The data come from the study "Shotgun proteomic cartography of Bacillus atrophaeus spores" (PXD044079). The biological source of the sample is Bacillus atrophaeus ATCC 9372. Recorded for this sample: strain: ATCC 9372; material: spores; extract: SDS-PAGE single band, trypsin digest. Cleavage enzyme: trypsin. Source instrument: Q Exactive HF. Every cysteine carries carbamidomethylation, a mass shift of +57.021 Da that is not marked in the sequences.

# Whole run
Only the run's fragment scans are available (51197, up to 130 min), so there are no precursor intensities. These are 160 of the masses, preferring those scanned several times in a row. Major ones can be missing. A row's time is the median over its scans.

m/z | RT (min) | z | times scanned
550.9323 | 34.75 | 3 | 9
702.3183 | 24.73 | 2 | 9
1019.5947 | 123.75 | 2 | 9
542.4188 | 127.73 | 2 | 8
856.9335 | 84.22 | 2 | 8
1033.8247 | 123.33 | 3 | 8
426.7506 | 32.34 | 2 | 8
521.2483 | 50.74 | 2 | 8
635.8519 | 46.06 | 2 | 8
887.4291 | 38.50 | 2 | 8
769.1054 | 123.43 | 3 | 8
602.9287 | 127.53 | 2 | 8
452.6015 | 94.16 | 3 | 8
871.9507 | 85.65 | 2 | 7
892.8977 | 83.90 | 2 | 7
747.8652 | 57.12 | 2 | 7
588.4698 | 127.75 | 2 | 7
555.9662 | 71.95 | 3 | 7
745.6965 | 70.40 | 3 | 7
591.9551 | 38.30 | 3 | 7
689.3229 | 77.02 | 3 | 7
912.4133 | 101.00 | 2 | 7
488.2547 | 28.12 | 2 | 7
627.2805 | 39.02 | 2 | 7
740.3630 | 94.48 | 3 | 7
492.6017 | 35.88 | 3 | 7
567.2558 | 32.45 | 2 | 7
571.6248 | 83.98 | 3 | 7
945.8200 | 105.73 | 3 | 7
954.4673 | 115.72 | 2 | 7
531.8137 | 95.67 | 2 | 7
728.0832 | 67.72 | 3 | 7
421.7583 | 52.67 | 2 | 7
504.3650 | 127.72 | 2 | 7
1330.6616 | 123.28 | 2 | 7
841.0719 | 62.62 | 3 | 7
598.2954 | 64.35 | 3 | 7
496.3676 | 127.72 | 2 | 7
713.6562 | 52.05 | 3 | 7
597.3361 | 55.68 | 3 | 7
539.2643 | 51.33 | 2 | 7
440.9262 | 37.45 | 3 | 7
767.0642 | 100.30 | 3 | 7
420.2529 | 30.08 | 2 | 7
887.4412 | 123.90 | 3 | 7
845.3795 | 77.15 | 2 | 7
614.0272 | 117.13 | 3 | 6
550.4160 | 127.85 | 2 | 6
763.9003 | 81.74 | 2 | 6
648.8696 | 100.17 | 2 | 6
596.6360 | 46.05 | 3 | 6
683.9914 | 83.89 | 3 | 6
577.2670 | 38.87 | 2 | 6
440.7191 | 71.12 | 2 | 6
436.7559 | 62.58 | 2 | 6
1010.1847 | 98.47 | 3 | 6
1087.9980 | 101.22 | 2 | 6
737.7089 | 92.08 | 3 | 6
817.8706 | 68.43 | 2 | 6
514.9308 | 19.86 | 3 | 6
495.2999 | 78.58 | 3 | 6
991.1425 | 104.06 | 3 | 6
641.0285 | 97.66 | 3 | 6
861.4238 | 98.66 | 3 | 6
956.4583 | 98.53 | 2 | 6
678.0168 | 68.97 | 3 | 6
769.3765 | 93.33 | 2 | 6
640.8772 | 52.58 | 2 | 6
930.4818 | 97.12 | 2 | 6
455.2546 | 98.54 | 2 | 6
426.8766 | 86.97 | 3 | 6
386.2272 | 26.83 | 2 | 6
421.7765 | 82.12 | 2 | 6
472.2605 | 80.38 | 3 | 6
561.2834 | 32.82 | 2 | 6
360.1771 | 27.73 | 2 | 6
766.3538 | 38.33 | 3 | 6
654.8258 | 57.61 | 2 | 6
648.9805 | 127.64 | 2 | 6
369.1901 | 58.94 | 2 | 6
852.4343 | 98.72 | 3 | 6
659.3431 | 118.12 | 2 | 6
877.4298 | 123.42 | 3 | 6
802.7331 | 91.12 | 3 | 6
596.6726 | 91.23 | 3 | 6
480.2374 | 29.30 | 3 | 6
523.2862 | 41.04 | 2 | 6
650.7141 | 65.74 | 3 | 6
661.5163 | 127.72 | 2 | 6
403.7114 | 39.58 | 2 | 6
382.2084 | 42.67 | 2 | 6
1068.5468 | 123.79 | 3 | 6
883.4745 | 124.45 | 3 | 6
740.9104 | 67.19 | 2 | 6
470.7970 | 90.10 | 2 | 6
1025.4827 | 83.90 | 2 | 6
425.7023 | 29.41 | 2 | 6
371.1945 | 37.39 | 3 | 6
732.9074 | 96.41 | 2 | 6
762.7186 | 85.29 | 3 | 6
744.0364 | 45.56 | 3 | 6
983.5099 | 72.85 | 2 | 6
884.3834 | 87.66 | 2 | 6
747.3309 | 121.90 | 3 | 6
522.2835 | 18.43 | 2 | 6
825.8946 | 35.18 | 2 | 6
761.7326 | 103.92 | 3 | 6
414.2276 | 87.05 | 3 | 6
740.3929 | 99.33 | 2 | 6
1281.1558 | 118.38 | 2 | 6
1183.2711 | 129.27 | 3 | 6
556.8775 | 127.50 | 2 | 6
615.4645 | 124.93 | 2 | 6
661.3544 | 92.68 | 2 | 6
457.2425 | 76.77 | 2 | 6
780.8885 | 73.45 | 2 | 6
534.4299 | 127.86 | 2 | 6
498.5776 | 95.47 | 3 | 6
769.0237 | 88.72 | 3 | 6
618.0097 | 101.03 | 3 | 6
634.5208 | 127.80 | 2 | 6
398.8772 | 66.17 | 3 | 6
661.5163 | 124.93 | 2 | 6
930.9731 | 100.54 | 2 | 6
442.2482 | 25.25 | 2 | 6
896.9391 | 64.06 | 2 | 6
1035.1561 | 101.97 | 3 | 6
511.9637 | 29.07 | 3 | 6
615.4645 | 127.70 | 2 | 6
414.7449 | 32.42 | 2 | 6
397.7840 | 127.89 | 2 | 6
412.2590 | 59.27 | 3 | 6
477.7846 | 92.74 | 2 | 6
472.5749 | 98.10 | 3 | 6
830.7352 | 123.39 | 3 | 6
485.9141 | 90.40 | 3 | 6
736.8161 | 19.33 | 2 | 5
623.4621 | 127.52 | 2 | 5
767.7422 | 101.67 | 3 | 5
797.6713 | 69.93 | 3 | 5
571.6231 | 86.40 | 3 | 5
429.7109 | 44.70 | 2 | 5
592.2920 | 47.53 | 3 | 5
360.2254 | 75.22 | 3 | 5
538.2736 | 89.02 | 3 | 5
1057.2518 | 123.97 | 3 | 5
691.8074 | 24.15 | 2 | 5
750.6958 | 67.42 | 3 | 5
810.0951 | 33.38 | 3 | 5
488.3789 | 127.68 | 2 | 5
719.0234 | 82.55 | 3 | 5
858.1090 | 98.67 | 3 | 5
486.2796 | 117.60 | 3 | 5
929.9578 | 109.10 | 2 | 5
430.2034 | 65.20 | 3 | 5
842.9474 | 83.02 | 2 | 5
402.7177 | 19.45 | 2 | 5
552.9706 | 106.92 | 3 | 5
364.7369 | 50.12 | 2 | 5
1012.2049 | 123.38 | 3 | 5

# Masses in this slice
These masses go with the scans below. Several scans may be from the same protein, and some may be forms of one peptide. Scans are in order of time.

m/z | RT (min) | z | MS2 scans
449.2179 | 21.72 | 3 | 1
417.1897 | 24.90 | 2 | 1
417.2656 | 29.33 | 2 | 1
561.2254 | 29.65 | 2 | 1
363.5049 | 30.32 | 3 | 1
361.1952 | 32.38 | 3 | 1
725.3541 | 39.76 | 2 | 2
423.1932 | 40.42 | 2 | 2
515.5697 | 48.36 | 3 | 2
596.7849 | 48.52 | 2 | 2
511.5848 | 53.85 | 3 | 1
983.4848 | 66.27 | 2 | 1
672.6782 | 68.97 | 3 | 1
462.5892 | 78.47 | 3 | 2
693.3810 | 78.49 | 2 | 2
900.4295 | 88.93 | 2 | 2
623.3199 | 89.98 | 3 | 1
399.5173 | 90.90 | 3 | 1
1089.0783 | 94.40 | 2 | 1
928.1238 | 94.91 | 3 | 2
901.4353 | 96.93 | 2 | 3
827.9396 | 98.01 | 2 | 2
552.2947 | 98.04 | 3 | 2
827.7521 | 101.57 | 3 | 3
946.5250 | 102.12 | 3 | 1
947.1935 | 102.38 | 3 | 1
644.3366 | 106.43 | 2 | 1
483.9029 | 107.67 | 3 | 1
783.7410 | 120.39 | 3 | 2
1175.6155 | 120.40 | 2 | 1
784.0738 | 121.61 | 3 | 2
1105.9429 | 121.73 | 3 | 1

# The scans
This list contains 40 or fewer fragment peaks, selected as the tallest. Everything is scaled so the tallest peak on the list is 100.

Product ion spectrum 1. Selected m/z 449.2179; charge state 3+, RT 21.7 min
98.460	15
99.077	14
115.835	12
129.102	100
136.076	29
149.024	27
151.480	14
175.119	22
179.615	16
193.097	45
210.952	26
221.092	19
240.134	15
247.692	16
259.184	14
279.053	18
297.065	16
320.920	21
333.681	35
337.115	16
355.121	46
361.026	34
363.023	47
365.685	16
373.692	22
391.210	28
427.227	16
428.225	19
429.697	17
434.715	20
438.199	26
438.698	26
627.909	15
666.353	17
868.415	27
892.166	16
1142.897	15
Top hit: EKGYSDTFRDK (low, 60%)
Source protein: Glycerol kinase (glpK, A0ABM5LU50), if the peptide is right
Fragment annotation:
m/z 129.102: y1-H2O
m/z 136.076: Y immonium
m/z 240.134: b2-H2O
m/z 333.681: y5(2+)
m/z 434.715: y7(2+)
m/z 666.353: y5
m/z 868.415: y7

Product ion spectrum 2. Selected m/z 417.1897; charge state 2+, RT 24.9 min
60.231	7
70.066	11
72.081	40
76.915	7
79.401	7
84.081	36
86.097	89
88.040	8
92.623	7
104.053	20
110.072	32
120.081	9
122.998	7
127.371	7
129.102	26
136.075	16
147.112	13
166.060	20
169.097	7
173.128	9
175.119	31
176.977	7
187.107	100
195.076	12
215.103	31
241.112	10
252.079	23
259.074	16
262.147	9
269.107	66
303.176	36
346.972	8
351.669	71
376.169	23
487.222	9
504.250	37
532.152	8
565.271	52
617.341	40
Top hit: MHFDAGR (high, 98%)
Source protein: Cell wall oligopeptide ABC transporter (ATP binding protein) (BATR1942_04185, A0ABN3ZC44)
Fragment annotation:
m/z 88.040: D immonium
m/z 104.053: M immonium
m/z 110.072: H immonium
m/z 120.081: F immonium
m/z 175.119: y1
m/z 241.112: a2
m/z 269.107: b2
m/z 303.176: y3
m/z 351.669: y6(2+)
m/z 565.271: y5

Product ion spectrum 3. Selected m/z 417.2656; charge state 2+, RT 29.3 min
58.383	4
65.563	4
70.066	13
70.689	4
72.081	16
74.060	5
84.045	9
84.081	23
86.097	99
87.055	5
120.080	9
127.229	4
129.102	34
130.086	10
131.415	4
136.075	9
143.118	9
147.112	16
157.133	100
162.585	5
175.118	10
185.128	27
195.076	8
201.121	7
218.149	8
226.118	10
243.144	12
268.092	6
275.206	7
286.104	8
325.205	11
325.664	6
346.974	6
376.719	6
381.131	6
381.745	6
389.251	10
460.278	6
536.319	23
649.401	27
Top hit: AILFNKK (high, 99%)
Source protein: Glycerol kinase (glpK, A0ABM5LU50)
Fragment annotation:
m/z 84.081: K-NH3 immonium
m/z 86.097: L/I immonium
m/z 87.055: N immonium
m/z 120.080: F immonium
m/z 129.102: y1-H2O
m/z 130.086: y1-NH3
m/z 147.112: y1
m/z 157.133: a2
m/z 185.128: b2
m/z 243.144: internal-NK
m/z 275.206: y2
m/z 325.205: y5(2+)
m/z 381.745: y6(2+)
m/z 389.251: y3
m/z 536.319: y4
m/z 649.401: y5

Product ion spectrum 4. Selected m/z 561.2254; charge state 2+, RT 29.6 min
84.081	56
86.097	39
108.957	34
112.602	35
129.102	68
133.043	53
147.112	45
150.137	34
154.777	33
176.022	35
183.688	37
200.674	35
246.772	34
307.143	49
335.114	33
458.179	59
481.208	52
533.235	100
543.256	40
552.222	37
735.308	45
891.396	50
Top hit: CPEAMPECK (high, 98%)
Source protein: Cell wall oligopeptide ABC transporter (ATP binding protein) (BATR1942_04185, A0ABN3ZC44)
Fragment annotation:
m/z 84.081: K-NH3 immonium
m/z 129.102: y1-H2O
m/z 133.043: a1
m/z 147.112: y1
m/z 307.143: y2
m/z 481.208: y8(2+)
m/z 533.235: y4
m/z 552.222: prec-H2O(2+)
m/z 735.308: y6

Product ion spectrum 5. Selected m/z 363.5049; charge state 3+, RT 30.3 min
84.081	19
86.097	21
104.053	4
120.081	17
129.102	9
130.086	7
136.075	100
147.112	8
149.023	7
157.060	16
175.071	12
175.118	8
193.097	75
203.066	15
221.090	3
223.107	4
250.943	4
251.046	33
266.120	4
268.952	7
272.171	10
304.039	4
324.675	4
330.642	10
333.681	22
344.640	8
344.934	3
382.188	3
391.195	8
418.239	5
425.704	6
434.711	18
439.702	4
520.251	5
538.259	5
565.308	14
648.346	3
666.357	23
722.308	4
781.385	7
Top hit: GYSDTFRDK (high, 99%)
Source protein: Glycerol kinase (glpK, A0ABM5LU50)
Fragment annotation:
m/z 84.081: K-NH3 immonium
m/z 120.081: F immonium
m/z 129.102: y1-H2O
m/z 130.086: y1-NH3
m/z 136.075: Y immonium
m/z 147.112: y1
m/z 175.071: internal-SD-CO
m/z 193.097: a2
m/z 203.066: internal-SD
m/z 221.090: b2
m/z 324.675: y5-H2O(2+)
m/z 333.681: y5(2+)
m/z 382.188: y6-H2O(2+)
m/z 391.195: y6(2+)
m/z 418.239: y3
m/z 425.704: y7-H2O(2+)
m/z 434.711: y7(2+)
m/z 520.251: internal-DTFR
m/z 565.308: y4
m/z 648.346: y5-H2O
m/z 666.357: y5
m/z 781.385: y6

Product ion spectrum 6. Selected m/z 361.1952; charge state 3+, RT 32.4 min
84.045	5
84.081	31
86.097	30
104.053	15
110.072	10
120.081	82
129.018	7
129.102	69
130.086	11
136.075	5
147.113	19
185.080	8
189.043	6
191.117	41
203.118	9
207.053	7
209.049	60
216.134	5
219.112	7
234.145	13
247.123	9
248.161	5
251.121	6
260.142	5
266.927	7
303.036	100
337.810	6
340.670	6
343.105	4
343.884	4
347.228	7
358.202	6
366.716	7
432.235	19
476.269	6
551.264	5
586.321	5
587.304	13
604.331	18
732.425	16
Top hit: AFMKQELSK (high, 99%)
Source protein: Glutamyl aminopeptidase (BATR1942_12735, A0ABM5M0B0)
Fragment annotation:
m/z 84.045: E-H2O immonium
m/z 84.081: K-NH3 immonium
m/z 86.097: L/I immonium
m/z 104.053: M immonium
m/z 120.081: F immonium
m/z 129.102: y1-H2O
m/z 130.086: y1-NH3
m/z 147.113: y1
m/z 191.117: a2
m/z 216.134: y2-H2O
m/z 219.112: b2
m/z 234.145: y2
m/z 260.142: internal-MK
m/z 347.228: y3
m/z 358.202: y6-NH3(2+)
m/z 366.716: y6(2+)
m/z 432.235: y7(2+)
m/z 476.269: y4
m/z 586.321: y5-H2O
m/z 587.304: y5-NH3
m/z 604.331: y5
m/z 732.425: y6

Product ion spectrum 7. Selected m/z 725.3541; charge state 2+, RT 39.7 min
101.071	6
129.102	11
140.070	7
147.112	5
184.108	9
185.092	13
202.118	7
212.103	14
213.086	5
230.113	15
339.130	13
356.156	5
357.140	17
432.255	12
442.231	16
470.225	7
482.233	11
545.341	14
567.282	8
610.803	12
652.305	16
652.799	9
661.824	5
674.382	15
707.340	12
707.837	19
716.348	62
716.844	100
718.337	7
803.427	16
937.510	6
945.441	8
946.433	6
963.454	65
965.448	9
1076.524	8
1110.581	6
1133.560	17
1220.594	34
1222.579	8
Top hit: QTSGICEELREK (high, 99%)
Source protein: Glycerol kinase (glpK, A0ABM5LU50)
Fragment annotation:
m/z 101.071: a1
m/z 129.102: y1-H2O
m/z 147.112: y1
m/z 202.118: a2
m/z 212.103: b2-H2O
m/z 213.086: b2-NH3
m/z 230.113: b2
m/z 356.156: b4-H2O
m/z 357.140: b4-NH3
m/z 432.255: y3
m/z 470.225: b5-NH3
m/z 482.233: y7(2+)
m/z 545.341: y4
m/z 567.282: y9(2+)
m/z 610.803: y10(2+)
m/z 652.305: b11(2+)
m/z 652.799: y11-NH3(2+)
m/z 674.382: y5
m/z 716.348: prec-H2O(2+)
m/z 716.844: prec-NH3(2+)
m/z 803.427: y6
m/z 945.441: y7-H2O
m/z 946.433: y7-NH3
m/z 963.454: y7
m/z 1076.524: y8
m/z 1133.560: y9
m/z 1220.594: y10

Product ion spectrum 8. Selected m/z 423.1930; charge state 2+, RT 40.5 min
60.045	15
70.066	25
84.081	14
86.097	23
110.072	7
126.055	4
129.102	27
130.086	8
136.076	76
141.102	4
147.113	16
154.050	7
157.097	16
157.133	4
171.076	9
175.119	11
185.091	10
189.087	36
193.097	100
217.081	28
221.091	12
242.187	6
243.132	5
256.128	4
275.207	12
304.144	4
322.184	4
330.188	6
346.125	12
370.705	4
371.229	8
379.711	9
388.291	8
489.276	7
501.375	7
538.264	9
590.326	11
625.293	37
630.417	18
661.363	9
Relative to scan 5, this peptide measures about 243.12 Da lighter. The peaks in common include scan 5's b2. Moved by the same mass: that scan's y3 to 175.119 (y1 here), y4 to 322.184 (y2 here), y6 to 538.264 (y4 here).
Top hit: GYSDTFR (high, 98%)
Source protein: Glycerol kinase (glpK, A0ABM5LU50)
Fragment annotation:
m/z 60.045: S immonium
m/z 136.076: Y immonium
m/z 175.119: y1
m/z 189.087: internal-DT-CO
m/z 193.097: a2
m/z 217.081: internal-DT
m/z 221.091: b2
m/z 304.144: y5-H2O(2+)
m/z 322.184: y2
m/z 538.264: y4
m/z 625.293: y5

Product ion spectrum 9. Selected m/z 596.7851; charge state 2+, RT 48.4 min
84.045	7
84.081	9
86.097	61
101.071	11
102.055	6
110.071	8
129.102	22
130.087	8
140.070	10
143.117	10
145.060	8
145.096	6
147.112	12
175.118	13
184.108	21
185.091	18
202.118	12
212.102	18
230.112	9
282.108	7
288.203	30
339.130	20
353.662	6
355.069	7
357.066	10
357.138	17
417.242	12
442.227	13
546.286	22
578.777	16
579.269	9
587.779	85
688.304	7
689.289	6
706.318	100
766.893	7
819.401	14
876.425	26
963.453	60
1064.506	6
Relative to scan 7, the neutral mass is about 257.14 Da lighter. Recurring here: scan 7's b2. Moved by the same mass: scan 7's y3 to 175.118 (y1 here), y4 to 288.203 (y2 here), y5 to 417.242 (y3 here), y6 to 546.286 (y4 here), y7 to 706.318 (y5 here).
Top hit: QTSGICEELR (high, 99%)
Source protein: Glycerol kinase (glpK, A0ABM5LU50)
Fragment annotation:
m/z 84.045: E-H2O immonium
m/z 86.097: L/I immonium
m/z 101.071: a1
m/z 102.055: E immonium
m/z 145.060: internal-SG
m/z 175.118: y1
m/z 202.118: a2
m/z 212.102: b2-H2O
m/z 230.112: b2
m/z 288.203: y2
m/z 353.662: y5(2+)
m/z 357.138: b4-NH3
m/z 417.242: y3
m/z 546.286: y4
m/z 587.779: prec-H2O(2+)
m/z 688.304: y5-H2O
m/z 689.289: y5-NH3
m/z 706.318: y5
m/z 819.401: y6
m/z 876.425: y7
m/z 963.453: y8
m/z 1064.506: y9

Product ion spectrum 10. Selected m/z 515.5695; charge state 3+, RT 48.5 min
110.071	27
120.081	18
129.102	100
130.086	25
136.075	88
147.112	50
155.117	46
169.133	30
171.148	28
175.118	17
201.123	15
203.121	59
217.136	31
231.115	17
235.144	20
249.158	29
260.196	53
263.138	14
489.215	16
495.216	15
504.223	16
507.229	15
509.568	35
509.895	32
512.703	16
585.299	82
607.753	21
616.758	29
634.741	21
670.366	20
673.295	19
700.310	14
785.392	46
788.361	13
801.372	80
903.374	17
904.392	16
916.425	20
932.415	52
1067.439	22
Top hit: no reliable match

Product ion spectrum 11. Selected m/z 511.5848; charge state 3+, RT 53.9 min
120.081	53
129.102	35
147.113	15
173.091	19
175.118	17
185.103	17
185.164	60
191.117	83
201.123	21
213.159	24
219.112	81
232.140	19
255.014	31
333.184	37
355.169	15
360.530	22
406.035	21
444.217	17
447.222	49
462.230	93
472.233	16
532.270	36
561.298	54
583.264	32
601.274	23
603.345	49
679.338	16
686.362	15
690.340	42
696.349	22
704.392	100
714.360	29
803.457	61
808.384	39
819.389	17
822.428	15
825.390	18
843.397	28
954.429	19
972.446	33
Top hit: ESRPMLEEVETGR (high, 99%)
Source protein: Cell wall oligopeptide ABC transporter (ATP binding protein) (BATR1942_04185, A0ABN3ZC44)
Fragment annotation:
m/z 175.118: y1
m/z 232.140: y2
m/z 333.184: y3
m/z 355.169: b3-H2O
m/z 444.217: y4-H2O
m/z 462.230: y4
m/z 472.233: internal-SRPM
m/z 561.298: y5
m/z 583.264: b5-H2O
m/z 601.274: b5
m/z 686.362: a6
m/z 690.340: y6
m/z 696.349: b6-H2O
m/z 714.360: b6
m/z 819.389: y7
m/z 825.390: b7-H2O
m/z 843.397: b7
m/z 954.429: b8-H2O
m/z 972.446: b8

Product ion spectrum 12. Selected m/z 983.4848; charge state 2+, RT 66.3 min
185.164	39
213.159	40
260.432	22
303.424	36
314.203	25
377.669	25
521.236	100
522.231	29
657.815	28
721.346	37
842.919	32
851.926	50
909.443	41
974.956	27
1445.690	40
Top hit: LVTACDKQTVESIKENM (fairly high, 90%)
Source protein: Glutamyl aminopeptidase (BATR1942_12735, A0ABM5M0B0)
Fragment annotation:
m/z 185.164: a2
m/z 213.159: b2
m/z 314.203: b3
m/z 521.236: y4
m/z 657.815: b12-H2O(2+)
m/z 721.346: y6
m/z 842.919: b15-H2O(2+)
m/z 851.926: b15(2+)
m/z 974.956: prec-NH3(2+)

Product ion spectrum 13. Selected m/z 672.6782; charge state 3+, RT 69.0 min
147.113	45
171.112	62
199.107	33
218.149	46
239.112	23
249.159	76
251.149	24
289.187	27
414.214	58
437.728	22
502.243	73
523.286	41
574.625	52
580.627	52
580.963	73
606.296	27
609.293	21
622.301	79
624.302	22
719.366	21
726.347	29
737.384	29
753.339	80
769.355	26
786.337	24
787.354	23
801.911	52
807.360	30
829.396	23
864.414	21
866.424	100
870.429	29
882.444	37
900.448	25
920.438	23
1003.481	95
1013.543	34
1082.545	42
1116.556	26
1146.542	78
Top hit: YIHTNASIIHIDDYAAAK (high, 99%)
Source protein: Glutamyl aminopeptidase (BATR1942_12735, A0ABM5M0B0)
Fragment annotation:
m/z 147.113: y1
m/z 218.149: y2
m/z 239.112: internal-HT
m/z 249.159: a2
m/z 251.149: internal-IH
m/z 289.187: y3
m/z 414.214: b3
m/z 502.243: y9(2+)
m/z 523.286: y5
m/z 580.627: y16(3+)
m/z 580.963: y16(3+) 13C
m/z 753.339: y7
m/z 769.355: b7-H2O
m/z 801.911: y15(2+)
m/z 864.414: b15(2+)
m/z 866.424: y8
m/z 870.429: y16(2+)
m/z 882.444: b8-H2O
m/z 900.448: b8
m/z 1003.481: y9
m/z 1013.543: b9
m/z 1116.556: y10

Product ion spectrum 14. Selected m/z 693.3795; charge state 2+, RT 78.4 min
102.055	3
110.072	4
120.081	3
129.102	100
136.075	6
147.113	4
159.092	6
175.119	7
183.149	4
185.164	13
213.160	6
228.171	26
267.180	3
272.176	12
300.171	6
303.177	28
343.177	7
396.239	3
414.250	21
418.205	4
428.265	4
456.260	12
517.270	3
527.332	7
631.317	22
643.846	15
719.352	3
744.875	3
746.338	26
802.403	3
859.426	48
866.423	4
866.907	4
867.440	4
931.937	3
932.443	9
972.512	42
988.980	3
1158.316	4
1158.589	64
Top hit: VKWILDNVDGAR (high, 99%)
Source protein: Glycerol kinase (glpK, A0ABM5LU50)
Fragment annotation:
m/z 159.092: W immonium
m/z 175.119: y1
m/z 228.171: b2
m/z 272.176: internal-WI-CO
m/z 300.171: internal-WI
m/z 303.177: y3
m/z 396.239: b3-H2O
m/z 414.250: b3
m/z 418.205: y4
m/z 428.265: internal-KWI
m/z 517.270: y5
m/z 527.332: b4
m/z 631.317: y6
m/z 643.846: y11(2+)
m/z 746.338: y7
m/z 859.426: y8
m/z 972.512: y9
m/z 1158.589: y10

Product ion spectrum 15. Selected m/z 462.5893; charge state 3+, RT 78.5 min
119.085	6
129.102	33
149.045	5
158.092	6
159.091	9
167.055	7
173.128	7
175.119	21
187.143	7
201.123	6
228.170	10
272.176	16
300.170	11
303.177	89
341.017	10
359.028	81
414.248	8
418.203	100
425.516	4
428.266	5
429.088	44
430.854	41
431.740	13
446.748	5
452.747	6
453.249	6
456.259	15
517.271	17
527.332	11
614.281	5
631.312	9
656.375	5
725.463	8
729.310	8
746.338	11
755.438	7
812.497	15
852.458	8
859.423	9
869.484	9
The same neutral mass as scan 14, in a different charge state and at about the same time. Recurring here: that scan's b4, y1, y3, y4, y5, y6, y7 and y8.
Top hit: VKWILDNVDGAR (high, 99%)
Source protein: Glycerol kinase (glpK, A0ABM5LU50)
Fragment annotation:
m/z 158.092: y1-NH3
m/z 159.091: W immonium
m/z 175.119: y1
m/z 228.170: b2
m/z 272.176: internal-WI-CO
m/z 300.170: internal-WI
m/z 303.177: y3
m/z 414.248: b3
m/z 418.203: y4
m/z 428.266: internal-KWI
m/z 517.271: y5
m/z 527.332: b4
m/z 614.281: y6-NH3
m/z 631.312: y6
m/z 729.310: y7-NH3
m/z 746.338: y7
m/z 755.438: b6
m/z 852.458: b7-NH3
m/z 859.423: y8
m/z 869.484: b7

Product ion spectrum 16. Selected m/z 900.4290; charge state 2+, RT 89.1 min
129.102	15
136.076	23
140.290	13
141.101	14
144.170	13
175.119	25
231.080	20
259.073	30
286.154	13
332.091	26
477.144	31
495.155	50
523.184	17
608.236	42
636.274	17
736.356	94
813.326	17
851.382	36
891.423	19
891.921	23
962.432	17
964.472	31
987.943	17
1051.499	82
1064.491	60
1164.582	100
Top hit: M[Oxidation]E[Dehydrated]TYILSLDQGTTSSR (fairly high, 85%)
Source protein: Glycerol kinase (glpK, A0ABM5LU50)
Fragment annotation:
m/z 136.076: Y immonium
m/z 175.119: y1
m/z 231.080: a2
m/z 259.073: b2
m/z 523.184: b4
m/z 636.274: b5
m/z 736.356: y7
m/z 851.382: y8
m/z 891.423: prec-H2O(2+)
m/z 891.921: prec-NH3(2+)
m/z 964.472: y9
m/z 1051.499: y10
m/z 1064.491: b9
m/z 1164.582: y11

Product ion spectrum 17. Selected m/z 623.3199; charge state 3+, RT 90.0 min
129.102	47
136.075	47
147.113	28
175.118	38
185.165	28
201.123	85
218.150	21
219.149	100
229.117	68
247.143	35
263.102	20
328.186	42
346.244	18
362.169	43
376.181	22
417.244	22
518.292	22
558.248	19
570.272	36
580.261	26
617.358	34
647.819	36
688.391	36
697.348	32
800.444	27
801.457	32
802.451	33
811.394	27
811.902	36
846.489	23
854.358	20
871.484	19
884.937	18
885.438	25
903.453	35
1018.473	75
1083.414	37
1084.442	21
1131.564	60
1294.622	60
Top hit: VFDLVYLDEQQGDKAK (high, 99%)
Source protein: YabP (BATR1942_18910, A0ABN3ZF95)
Fragment annotation:
m/z 129.102: y1-H2O
m/z 136.075: Y immonium
m/z 147.113: y1
m/z 201.123: y2-NH3
m/z 218.150: y2
m/z 219.149: a2
m/z 229.117: internal-DL
m/z 247.143: b2
m/z 263.102: internal-FD
m/z 328.186: internal-DLV
m/z 346.244: y3
m/z 362.169: b3
m/z 518.292: y5
m/z 647.819: y11(2+)
m/z 697.348: y12(2+)
m/z 811.394: y14(2+)
m/z 811.902: y14(2+) 13C
m/z 884.937: y15(2+)
m/z 885.438: y8-H2O
m/z 903.453: y8
m/z 1018.473: y9
m/z 1131.564: y10
m/z 1294.622: y11

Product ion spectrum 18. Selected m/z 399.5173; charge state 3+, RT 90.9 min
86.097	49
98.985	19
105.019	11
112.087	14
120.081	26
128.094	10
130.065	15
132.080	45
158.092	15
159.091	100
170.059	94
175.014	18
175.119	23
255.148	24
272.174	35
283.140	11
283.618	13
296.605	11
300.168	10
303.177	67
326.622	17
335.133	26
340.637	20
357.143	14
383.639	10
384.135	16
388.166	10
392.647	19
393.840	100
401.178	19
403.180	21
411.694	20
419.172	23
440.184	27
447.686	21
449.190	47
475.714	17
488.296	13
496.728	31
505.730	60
Top hit: WILDNVDGAR plus a calcium ion in place of two protons (+37.947 Da), site not determined (fairly high, 90%)
Source protein: Glycerol kinase (glpK, A0ABM5LU50)
Fragment annotation:
m/z 86.097: L/I immonium
m/z 112.087: R-NH3 immonium
m/z 158.092: y1-NH3
m/z 159.091: W immonium
m/z 175.119: y1
m/z 272.174: a2
m/z 300.168: b2
m/z 303.177: y3
m/z 383.639: y7-H2O(2+)
m/z 384.135: y7-NH3(2+)
m/z 392.647: y7(2+)
m/z 393.840: prec-NH3(3+)
m/z 401.178: y4-NH3
m/z 440.184: y8-H2O(2+)
m/z 449.190: y8(2+)
m/z 496.728: y9-H2O(2+)
m/z 505.730: y9(2+)

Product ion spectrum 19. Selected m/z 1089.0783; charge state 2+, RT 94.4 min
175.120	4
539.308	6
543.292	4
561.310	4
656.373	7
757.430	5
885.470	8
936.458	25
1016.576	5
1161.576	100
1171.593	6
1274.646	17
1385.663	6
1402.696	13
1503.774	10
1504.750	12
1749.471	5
Top hit: ALFQTLTQLPGAPGNEHQVR (fairly high, 90%)
Source protein: Glutamyl aminopeptidase (BATR1942_12735, A0ABM5M0B0)
Fragment annotation:
m/z 175.120: y1
m/z 539.308: y4
m/z 543.292: b5-H2O
m/z 561.310: b5
m/z 656.373: b6-H2O
m/z 757.430: b7-H2O
m/z 885.470: b8-H2O
m/z 936.458: y8
m/z 1016.576: b9
m/z 1161.576: y11
m/z 1274.646: y12
m/z 1402.696: y13
m/z 1503.774: y14

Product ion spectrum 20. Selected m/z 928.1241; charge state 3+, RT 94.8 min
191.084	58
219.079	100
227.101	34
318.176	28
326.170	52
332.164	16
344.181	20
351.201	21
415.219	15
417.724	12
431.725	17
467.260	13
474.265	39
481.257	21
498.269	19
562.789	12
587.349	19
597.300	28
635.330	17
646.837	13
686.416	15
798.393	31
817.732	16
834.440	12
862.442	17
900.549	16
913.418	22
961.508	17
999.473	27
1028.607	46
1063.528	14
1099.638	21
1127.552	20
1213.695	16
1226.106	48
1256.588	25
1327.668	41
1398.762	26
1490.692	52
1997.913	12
Top hit: SMLPEVKPSSHVYAETIDYHFFGK (high, 99%)
Source protein: Glycerol kinase (glpK, A0ABM5LU50)
Fragment annotation:
m/z 191.084: a2
m/z 219.079: b2
m/z 227.101: internal-PE
m/z 326.170: internal-PEV
m/z 332.164: b3
m/z 351.201: y3
m/z 415.219: internal-AETI
m/z 498.269: y4
m/z 597.300: b11(2+)
m/z 635.330: y5
m/z 646.837: b12(2+)
m/z 798.393: y6
m/z 817.732: y21(3+)
m/z 913.418: y7
m/z 999.473: y17(2+)
m/z 1063.528: y18(2+)
m/z 1127.552: y9
m/z 1226.106: y21(2+)
m/z 1256.588: y10
m/z 1490.692: y12
m/z 1997.913: y17
Further peaks fit a co-eluting peptide: ITEIANNAGATIVIGVGGGK, 2+, precursor 928.01. Ions: y4 318.176, b3 344.181, y6 474.265, y7 587.349, y8 686.416, y10 900.549, y12 1028.607, y13 1099.638, y14 1213.695, y16 1398.762

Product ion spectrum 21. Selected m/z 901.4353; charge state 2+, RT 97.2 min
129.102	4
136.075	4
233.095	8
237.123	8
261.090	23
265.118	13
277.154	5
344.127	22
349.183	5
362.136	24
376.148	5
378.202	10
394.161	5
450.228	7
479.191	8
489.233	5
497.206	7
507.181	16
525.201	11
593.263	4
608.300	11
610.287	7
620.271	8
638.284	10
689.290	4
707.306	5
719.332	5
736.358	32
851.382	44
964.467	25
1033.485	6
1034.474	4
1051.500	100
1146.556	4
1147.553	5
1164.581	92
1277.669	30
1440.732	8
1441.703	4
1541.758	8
Relative to scan 16, this peptide measures about 2.01 Da heavier. Recurring here: scan 16's y7, y8, y9, y10 and y11. Shifted by that mass: scan 16's b2 to 261.090, b4 to 525.201, b5 to 638.284.
Top hit: METYILSLDQGTTSSR (high, 99%)
Source protein: Glycerol kinase (glpK, A0ABM5LU50)
Fragment annotation:
m/z 136.075: Y immonium
m/z 233.095: a2
m/z 237.123: internal-TY-CO
m/z 261.090: b2
m/z 265.118: internal-TY
m/z 277.154: internal-YI
m/z 344.127: b3-H2O
m/z 349.183: y3
m/z 362.136: b3
m/z 376.148: internal-ETY-H2O
m/z 378.202: internal-TYI
m/z 394.161: internal-ETY
m/z 450.228: y4
m/z 497.206: a4
m/z 525.201: b4
m/z 608.300: y6
m/z 610.287: a5
m/z 620.271: b5-H2O
m/z 638.284: b5
m/z 719.332: y7-NH3
m/z 736.358: y7
m/z 851.382: y8
m/z 964.467: y9
m/z 1033.485: y10-H2O
m/z 1034.474: y10-NH3
m/z 1051.500: y10
m/z 1147.553: y11-NH3
m/z 1164.581: y11
m/z 1277.669: y12
m/z 1440.732: y13

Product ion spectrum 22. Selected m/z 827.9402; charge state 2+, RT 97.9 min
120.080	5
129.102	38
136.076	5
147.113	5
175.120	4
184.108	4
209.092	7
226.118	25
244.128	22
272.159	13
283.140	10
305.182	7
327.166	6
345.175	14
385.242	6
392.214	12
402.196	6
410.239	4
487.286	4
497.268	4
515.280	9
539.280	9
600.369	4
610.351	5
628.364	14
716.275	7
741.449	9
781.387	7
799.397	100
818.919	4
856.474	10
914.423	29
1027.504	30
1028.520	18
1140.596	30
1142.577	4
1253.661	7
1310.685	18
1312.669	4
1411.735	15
Top hit: DKTGLLIDPYFSGTK (high, 99%)
Source protein: Glycerol kinase (glpK, A0ABM5LU50)
Fragment annotation:
m/z 120.080: F immonium
m/z 129.102: y1-H2O
m/z 136.076: Y immonium
m/z 147.113: y1
m/z 226.118: b2-H2O
m/z 244.128: b2
m/z 272.159: internal-TGL
m/z 305.182: y3
m/z 327.166: b3-H2O
m/z 345.175: b3
m/z 385.242: internal-TGLL
m/z 392.214: y4
m/z 402.196: b4
m/z 487.286: a5
m/z 497.268: b5-H2O
m/z 515.280: b5
m/z 539.280: y5
m/z 600.369: a6
m/z 610.351: b6-H2O
m/z 628.364: b6
m/z 741.449: b7
m/z 781.387: y7-H2O
m/z 799.397: y7
m/z 818.919: prec-H2O(2+)
m/z 856.474: b8
m/z 914.423: y8
m/z 1027.504: y9
m/z 1140.596: y10
m/z 1253.661: y11
m/z 1310.685: y12
m/z 1411.735: y13

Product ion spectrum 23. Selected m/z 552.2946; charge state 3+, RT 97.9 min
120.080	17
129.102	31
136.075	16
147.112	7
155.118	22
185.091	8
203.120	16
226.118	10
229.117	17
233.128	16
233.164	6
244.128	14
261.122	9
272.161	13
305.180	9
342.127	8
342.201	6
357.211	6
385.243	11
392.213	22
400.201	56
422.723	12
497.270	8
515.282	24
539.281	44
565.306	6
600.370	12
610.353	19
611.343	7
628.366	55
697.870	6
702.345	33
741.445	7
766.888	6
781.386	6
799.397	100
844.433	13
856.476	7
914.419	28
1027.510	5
The same neutral mass as scan 22, at another charge and at about the same time. Shared peaks include that scan's b8, y1, y3, y4, y5, y7, y8 and y9.
Top hit: DKTGLLIDPYFSGTK (high, 99%)
Source protein: Glycerol kinase (glpK, A0ABM5LU50)
Fragment annotation:
m/z 120.080: F immonium
m/z 129.102: y1-H2O
m/z 136.075: Y immonium
m/z 147.112: y1
m/z 226.118: b2-H2O
m/z 229.117: internal-ID
m/z 233.128: internal-PY-CO
m/z 244.128: b2
m/z 261.122: internal-PY
m/z 272.161: internal-TGL
m/z 305.180: y3
m/z 342.201: internal-LID
m/z 385.243: internal-TGLL
m/z 392.213: y4
m/z 400.201: y7(2+)
m/z 497.270: b5-H2O
m/z 515.282: b5
m/z 539.281: y5
m/z 600.370: a6
m/z 610.353: b6-H2O
m/z 611.343: b6-NH3
m/z 628.366: b6
m/z 697.870: y13-NH3(2+)
m/z 702.345: y6
m/z 741.445: b7
m/z 781.386: y7-H2O
m/z 799.397: y7
m/z 856.476: b8
m/z 914.419: y8
m/z 1027.510: y9

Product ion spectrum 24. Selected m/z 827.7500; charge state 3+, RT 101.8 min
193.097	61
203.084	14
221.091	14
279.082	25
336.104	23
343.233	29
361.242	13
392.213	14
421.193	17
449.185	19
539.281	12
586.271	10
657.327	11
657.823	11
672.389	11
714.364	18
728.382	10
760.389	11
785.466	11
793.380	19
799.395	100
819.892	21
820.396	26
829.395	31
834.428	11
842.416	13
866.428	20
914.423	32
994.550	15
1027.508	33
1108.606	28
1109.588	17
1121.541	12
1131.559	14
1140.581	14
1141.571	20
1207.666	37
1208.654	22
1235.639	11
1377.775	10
Compared with scan 22, the neutral mass is about 826.36 Da heavier. Recurring here: scan 22's y4, y5, y7, y8, y9 and y10.
Top hit: GYSDTFRDKTGLLIDPYFSGTK (fairly high, 90%)
Source protein: Glycerol kinase (glpK, A0ABM5LU50)
Fragment annotation:
m/z 193.097: a2
m/z 221.091: b2
m/z 392.213: y4
m/z 539.281: y5
m/z 586.271: b10(2+)
m/z 799.395: y7
m/z 914.423: y8
m/z 1027.508: y9
m/z 1140.581: y10

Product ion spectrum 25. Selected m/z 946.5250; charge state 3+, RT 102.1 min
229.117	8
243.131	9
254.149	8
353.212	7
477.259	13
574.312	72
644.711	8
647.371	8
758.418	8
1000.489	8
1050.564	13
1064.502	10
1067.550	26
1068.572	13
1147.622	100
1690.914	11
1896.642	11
Top hit: VEVQTDKGPIPGVVASIPPHLLTDAQR (low, 60%)
Source protein: Glutamyl aminopeptidase (BATR1942_12735, A0ABM5M0B0), if the peptide is right
Fragment annotation:
m/z 229.117: b2
m/z 254.149: internal-PGV
m/z 477.259: y8(2+)
m/z 574.312: y10(2+)
m/z 1050.564: y9
m/z 1147.622: y10

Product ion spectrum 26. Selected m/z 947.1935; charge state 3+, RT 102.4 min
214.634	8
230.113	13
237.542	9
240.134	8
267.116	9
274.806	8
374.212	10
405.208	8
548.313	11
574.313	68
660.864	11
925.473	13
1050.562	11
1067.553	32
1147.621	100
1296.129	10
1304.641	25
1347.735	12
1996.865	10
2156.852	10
Top hit: VEVQTDKGPIPGVVASIPPHLLTDAQR selected as M+2 (low, 60%)
Source protein: Glutamyl aminopeptidase (BATR1942_12735, A0ABM5M0B0), if the peptide is right
Fragment annotation:
m/z 230.113: internal-QT
m/z 374.212: y3
m/z 574.313: y10(2+)
m/z 660.864: b13(2+)
m/z 1050.562: y9
m/z 1067.553: b10
m/z 1147.621: y10
m/z 1347.735: y12

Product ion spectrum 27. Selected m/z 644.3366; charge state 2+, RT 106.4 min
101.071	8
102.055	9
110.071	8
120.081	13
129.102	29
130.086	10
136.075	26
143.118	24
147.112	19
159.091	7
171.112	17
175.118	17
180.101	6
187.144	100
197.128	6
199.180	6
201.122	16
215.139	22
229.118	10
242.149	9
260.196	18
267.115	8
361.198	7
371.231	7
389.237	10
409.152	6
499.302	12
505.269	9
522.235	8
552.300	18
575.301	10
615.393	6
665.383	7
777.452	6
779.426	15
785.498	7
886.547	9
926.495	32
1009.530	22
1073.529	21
Top hit: TLM[Oxidation]FNIYELK (high, 99%)
Source protein: Glycerol kinase (glpK, A0ABM5LU50)
Fragment annotation:
m/z 102.055: E immonium
m/z 120.081: F immonium
m/z 129.102: y1-H2O
m/z 130.086: y1-NH3
m/z 136.075: Y immonium
m/z 147.112: y1
m/z 187.144: a2
m/z 197.128: b2-H2O
m/z 215.139: b2
m/z 260.196: y2
m/z 371.231: y3-H2O
m/z 389.237: y3
m/z 409.152: internal-M[Oxidation]FN
m/z 522.235: internal-LM[Oxidation]FN
m/z 552.300: y4
m/z 665.383: y5
m/z 779.426: y6
m/z 926.495: y7
m/z 1009.530: y8-CH4SO
m/z 1073.529: y8

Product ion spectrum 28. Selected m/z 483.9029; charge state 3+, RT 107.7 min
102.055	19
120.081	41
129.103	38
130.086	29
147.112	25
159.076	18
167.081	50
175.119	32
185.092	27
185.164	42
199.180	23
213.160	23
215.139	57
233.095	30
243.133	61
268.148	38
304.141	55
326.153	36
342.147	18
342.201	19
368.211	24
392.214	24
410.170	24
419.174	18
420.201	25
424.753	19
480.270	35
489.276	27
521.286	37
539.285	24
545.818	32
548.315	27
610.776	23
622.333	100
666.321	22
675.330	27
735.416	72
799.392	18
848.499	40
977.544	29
Top hit: TGLLIDPYFSGTK plus a calcium ion in place of two protons (+37.947 Da), site not determined (low, 40%)
Source protein: Glycerol kinase (glpK, A0ABM5LU50), if the peptide is right
Fragment annotation:
m/z 120.081: F immonium
m/z 129.103: y1-H2O
m/z 130.086: y1-NH3
m/z 147.112: y1
m/z 159.076: b2
m/z 392.214: y4
m/z 539.285: y5
m/z 799.392: y7

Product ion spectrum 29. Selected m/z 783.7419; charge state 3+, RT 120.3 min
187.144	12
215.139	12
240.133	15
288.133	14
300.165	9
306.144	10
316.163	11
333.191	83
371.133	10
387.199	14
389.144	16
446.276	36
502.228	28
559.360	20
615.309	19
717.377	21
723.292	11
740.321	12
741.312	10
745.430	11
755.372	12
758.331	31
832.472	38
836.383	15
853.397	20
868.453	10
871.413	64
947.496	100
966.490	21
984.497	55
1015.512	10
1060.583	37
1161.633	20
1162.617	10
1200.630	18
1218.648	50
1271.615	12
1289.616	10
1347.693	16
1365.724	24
Top hit: EKAENGELLFGTIDSWLIWK (high, 99%)
Source protein: Glycerol kinase (glpK, A0ABM5LU50)
Fragment annotation:
m/z 187.144: internal-TI-CO
m/z 215.139: internal-TI
m/z 240.133: b2-H2O
m/z 306.144: b6-H2O(2+)
m/z 316.163: y2-NH3
m/z 333.191: y2
m/z 371.133: internal-DSW-H2O
m/z 387.199: internal-SWL
m/z 389.144: internal-DSW
m/z 446.276: y3
m/z 502.228: internal-IDSW
m/z 559.360: y4
m/z 740.321: b7-H2O
m/z 758.331: b7
m/z 832.472: y6
m/z 853.397: b8-H2O
m/z 871.413: b8
m/z 947.496: y7
m/z 966.490: b9-H2O
m/z 984.497: b9
m/z 1060.583: y8
m/z 1161.633: y9
m/z 1200.630: y10-H2O
m/z 1218.648: y10
m/z 1271.615: b12-H2O
m/z 1365.724: y11

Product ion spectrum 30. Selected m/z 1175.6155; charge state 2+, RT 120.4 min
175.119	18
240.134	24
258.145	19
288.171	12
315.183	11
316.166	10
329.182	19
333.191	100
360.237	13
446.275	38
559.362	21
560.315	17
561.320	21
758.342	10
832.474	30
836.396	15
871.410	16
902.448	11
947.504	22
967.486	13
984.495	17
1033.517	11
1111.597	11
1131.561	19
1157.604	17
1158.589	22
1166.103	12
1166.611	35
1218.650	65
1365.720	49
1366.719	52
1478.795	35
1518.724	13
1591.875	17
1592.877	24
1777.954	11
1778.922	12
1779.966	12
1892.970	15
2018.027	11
Top hit: EKAENGELLFGTIDSWLIWK selected as M+1 (high, 99%)
Source protein: Glycerol kinase (glpK, A0ABM5LU50)
Fragment annotation:
m/z 240.134: b2-H2O
m/z 258.145: b2
m/z 315.183: y2-H2O
m/z 316.166: y2-NH3
m/z 329.182: b3
m/z 333.191: y2
m/z 446.275: y3
m/z 559.362: y4
m/z 758.342: b7
m/z 832.474: y6
m/z 871.410: b8
m/z 947.504: y7
m/z 967.486: b9-NH3
m/z 984.495: b9
m/z 1131.561: b10
m/z 1166.103: prec-H2O(2+)
m/z 1166.611: prec-NH3(2+)
m/z 1218.650: y10
m/z 1365.720: y11
m/z 1366.719: y11 13C
m/z 1478.795: y12
m/z 1591.875: y13
m/z 1592.877: y13 13C
m/z 1777.954: y15

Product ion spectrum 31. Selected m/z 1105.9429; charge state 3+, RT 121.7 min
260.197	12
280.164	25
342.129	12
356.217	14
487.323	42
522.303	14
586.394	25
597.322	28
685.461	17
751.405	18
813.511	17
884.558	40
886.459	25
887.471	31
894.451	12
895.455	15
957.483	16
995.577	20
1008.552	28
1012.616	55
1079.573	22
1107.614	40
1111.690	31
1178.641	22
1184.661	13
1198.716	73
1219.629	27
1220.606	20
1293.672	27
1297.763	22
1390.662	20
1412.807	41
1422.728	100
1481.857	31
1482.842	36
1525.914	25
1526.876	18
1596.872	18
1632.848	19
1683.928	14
Top hit: ALSLHPEFIVADEPISALDVSVQAQVVNLLK (high, 99%)
Source protein: Cell wall oligopeptide ABC transporter (ATP binding protein) (BATR1942_04185, A0ABN3ZC44)
Fragment annotation:
m/z 260.197: y2
m/z 342.129: internal-DEP
m/z 487.323: y4
m/z 522.303: b5
m/z 586.394: y5
m/z 597.322: internal-PISALD
m/z 685.461: y6
m/z 813.511: y7
m/z 884.558: y8
m/z 895.455: b8
m/z 995.577: y9-NH3
m/z 1008.552: b9
m/z 1012.616: y9
m/z 1107.614: b10
m/z 1111.690: y10
m/z 1178.641: b11
m/z 1198.716: y11
m/z 1293.672: b12
m/z 1297.763: y12
m/z 1412.807: y13
m/z 1422.728: b13
m/z 1525.914: y14
m/z 1632.848: b15

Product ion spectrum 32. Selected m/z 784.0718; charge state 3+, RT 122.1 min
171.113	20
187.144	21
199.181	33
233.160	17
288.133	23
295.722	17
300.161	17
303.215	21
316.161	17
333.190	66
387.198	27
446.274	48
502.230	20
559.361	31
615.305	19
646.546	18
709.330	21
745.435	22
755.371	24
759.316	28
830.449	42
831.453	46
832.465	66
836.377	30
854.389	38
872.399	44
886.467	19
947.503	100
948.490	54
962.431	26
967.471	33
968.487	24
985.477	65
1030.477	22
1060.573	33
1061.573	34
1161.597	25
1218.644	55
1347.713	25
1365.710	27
Relative to scan 29, the neutral mass is about 0.99 Da heavier. Recurring here: scan 29's y2, y3, y4, y6, y7, y8, y10 and y11. Moved by the same mass: that scan's b7 to 759.316, b8 to 872.399, b9 to 985.477.
Top hit: EKAEN[Deamidated]GELLFGTIDSWLIWK (fairly high, 90%)
Source protein: Glycerol kinase (glpK, A0ABM5LU50)
Fragment annotation:
m/z 316.161: y2-NH3
m/z 333.190: y2
m/z 387.198: internal-SWL
m/z 446.274: y3
m/z 502.230: internal-IDSW
m/z 559.361: y4
m/z 745.435: y5
m/z 759.316: b7
m/z 832.465: y6
m/z 854.389: b8-H2O
m/z 872.399: b8
m/z 947.503: y7
m/z 967.471: b9-H2O
m/z 985.477: b9
m/z 1060.573: y8
m/z 1061.573: y8 13C
m/z 1218.644: y10
m/z 1347.713: y11-H2O
m/z 1365.710: y11

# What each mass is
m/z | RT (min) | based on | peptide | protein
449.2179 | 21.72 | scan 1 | EKGYSDTFRDK (uncertain) | glpK, if the peptide is right
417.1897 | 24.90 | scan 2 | MHFDAGR | Cell wall oligopeptide ABC transporter (ATP binding protein) (A0ABN3ZC44)
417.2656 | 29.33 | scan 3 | AILFNKK | glpK
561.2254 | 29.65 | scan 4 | CPEAMPECK | Cell wall oligopeptide ABC transporter (ATP binding protein) (A0ABN3ZC44)
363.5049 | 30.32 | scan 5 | GYSDTFRDK | glpK
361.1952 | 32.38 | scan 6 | AFMKQELSK | Glutamyl aminopeptidase (A0ABM5M0B0)
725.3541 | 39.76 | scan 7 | QTSGICEELREK | glpK
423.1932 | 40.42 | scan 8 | GYSDTFR | glpK
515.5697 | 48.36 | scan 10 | no label | -
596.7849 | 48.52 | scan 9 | QTSGICEELR | glpK
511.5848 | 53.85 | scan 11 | ESRPMLEEVETGR | Cell wall oligopeptide ABC transporter (ATP binding protein) (A0ABN3ZC44)
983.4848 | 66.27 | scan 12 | LVTACDKQTVESIKENM | Glutamyl aminopeptidase (A0ABM5M0B0)
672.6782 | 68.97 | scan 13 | YIHTNASIIHIDDYAAAK | Glutamyl aminopeptidase (A0ABM5M0B0)
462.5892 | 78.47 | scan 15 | VKWILDNVDGAR | glpK
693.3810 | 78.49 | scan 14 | VKWILDNVDGAR | glpK
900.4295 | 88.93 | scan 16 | M[Oxidation]E[Dehydrated]TYILSLDQGTTSSR | glpK
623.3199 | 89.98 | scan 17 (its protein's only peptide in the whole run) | VFDLVYLDEQQGDKAK | YabP (A0ABN3ZF95) (rests on one peptide)
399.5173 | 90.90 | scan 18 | WILDNVDGAR, carrying a calcium ion in place of two protons (+37.947 Da) at an undetermined site | glpK
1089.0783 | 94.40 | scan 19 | ALFQTLTQLPGAPGNEHQVR | Glutamyl aminopeptidase (A0ABM5M0B0)
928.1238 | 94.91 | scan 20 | SMLPEVKPSSHVYAETIDYHFFGK | glpK
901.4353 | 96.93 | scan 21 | METYILSLDQGTTSSR | glpK
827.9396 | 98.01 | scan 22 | DKTGLLIDPYFSGTK | glpK
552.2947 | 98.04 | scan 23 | DKTGLLIDPYFSGTK | glpK
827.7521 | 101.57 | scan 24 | GYSDTFRDKTGLLIDPYFSGTK | glpK
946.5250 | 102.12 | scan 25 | VEVQTDKGPIPGVVASIPPHLLTDAQR (uncertain) | Glutamyl aminopeptidase (A0ABM5M0B0), if the peptide is right
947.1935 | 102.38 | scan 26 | VEVQTDKGPIPGVVASIPPHLLTDAQR selected as M+2 (uncertain) | Glutamyl aminopeptidase (A0ABM5M0B0), if the peptide is right
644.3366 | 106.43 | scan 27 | TLM[Oxidation]FNIYELK | glpK
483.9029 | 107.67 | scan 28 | TGLLIDPYFSGTK with a calcium ion in place of two protons (+37.947 Da) (unlocalised) (only a guess) | glpK, if the peptide is right
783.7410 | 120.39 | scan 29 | EKAENGELLFGTIDSWLIWK | glpK
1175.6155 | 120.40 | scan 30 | EKAENGELLFGTIDSWLIWK selected as M+1 | glpK
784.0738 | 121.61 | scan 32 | EKAEN[Deamidated]GELLFGTIDSWLIWK | glpK
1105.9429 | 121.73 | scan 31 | ALSLHPEFIVADEPISALDVSVQAQVVNLLK | Cell wall oligopeptide ABC transporter (ATP binding protein) (A0ABN3ZC44)

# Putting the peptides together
- Scans 2, 4, 11 and 31: 4 peptides of Cell wall oligopeptide ABC transporter (ATP binding protein) (BATR1942_04185, A0ABN3ZC44). These scans cover residues 14-20, 165-195 and 291-312 of its 334 residues.
- Scans 3, 5, 7, 8, 9, 14, 15, 16, 18, 20, 21, 22, 23, 24, 27, 29, 30 and 32: 13 peptides of Glycerol kinase (glpK, A0ABM5LU50). These scans cover residues 1-23, 106-171, 188-197 and 211-234 of its 496 residues. Scans 1 and 28 may belong here too.
- Scans 6, 12, 13 and 19: 4 peptides of Glutamyl aminopeptidase (BATR1942_12735, A0ABM5M0B0). These scans cover residues 7-35, 318-335 and 341-357 of its 357 residues. Scans 25 and 26 may belong here too.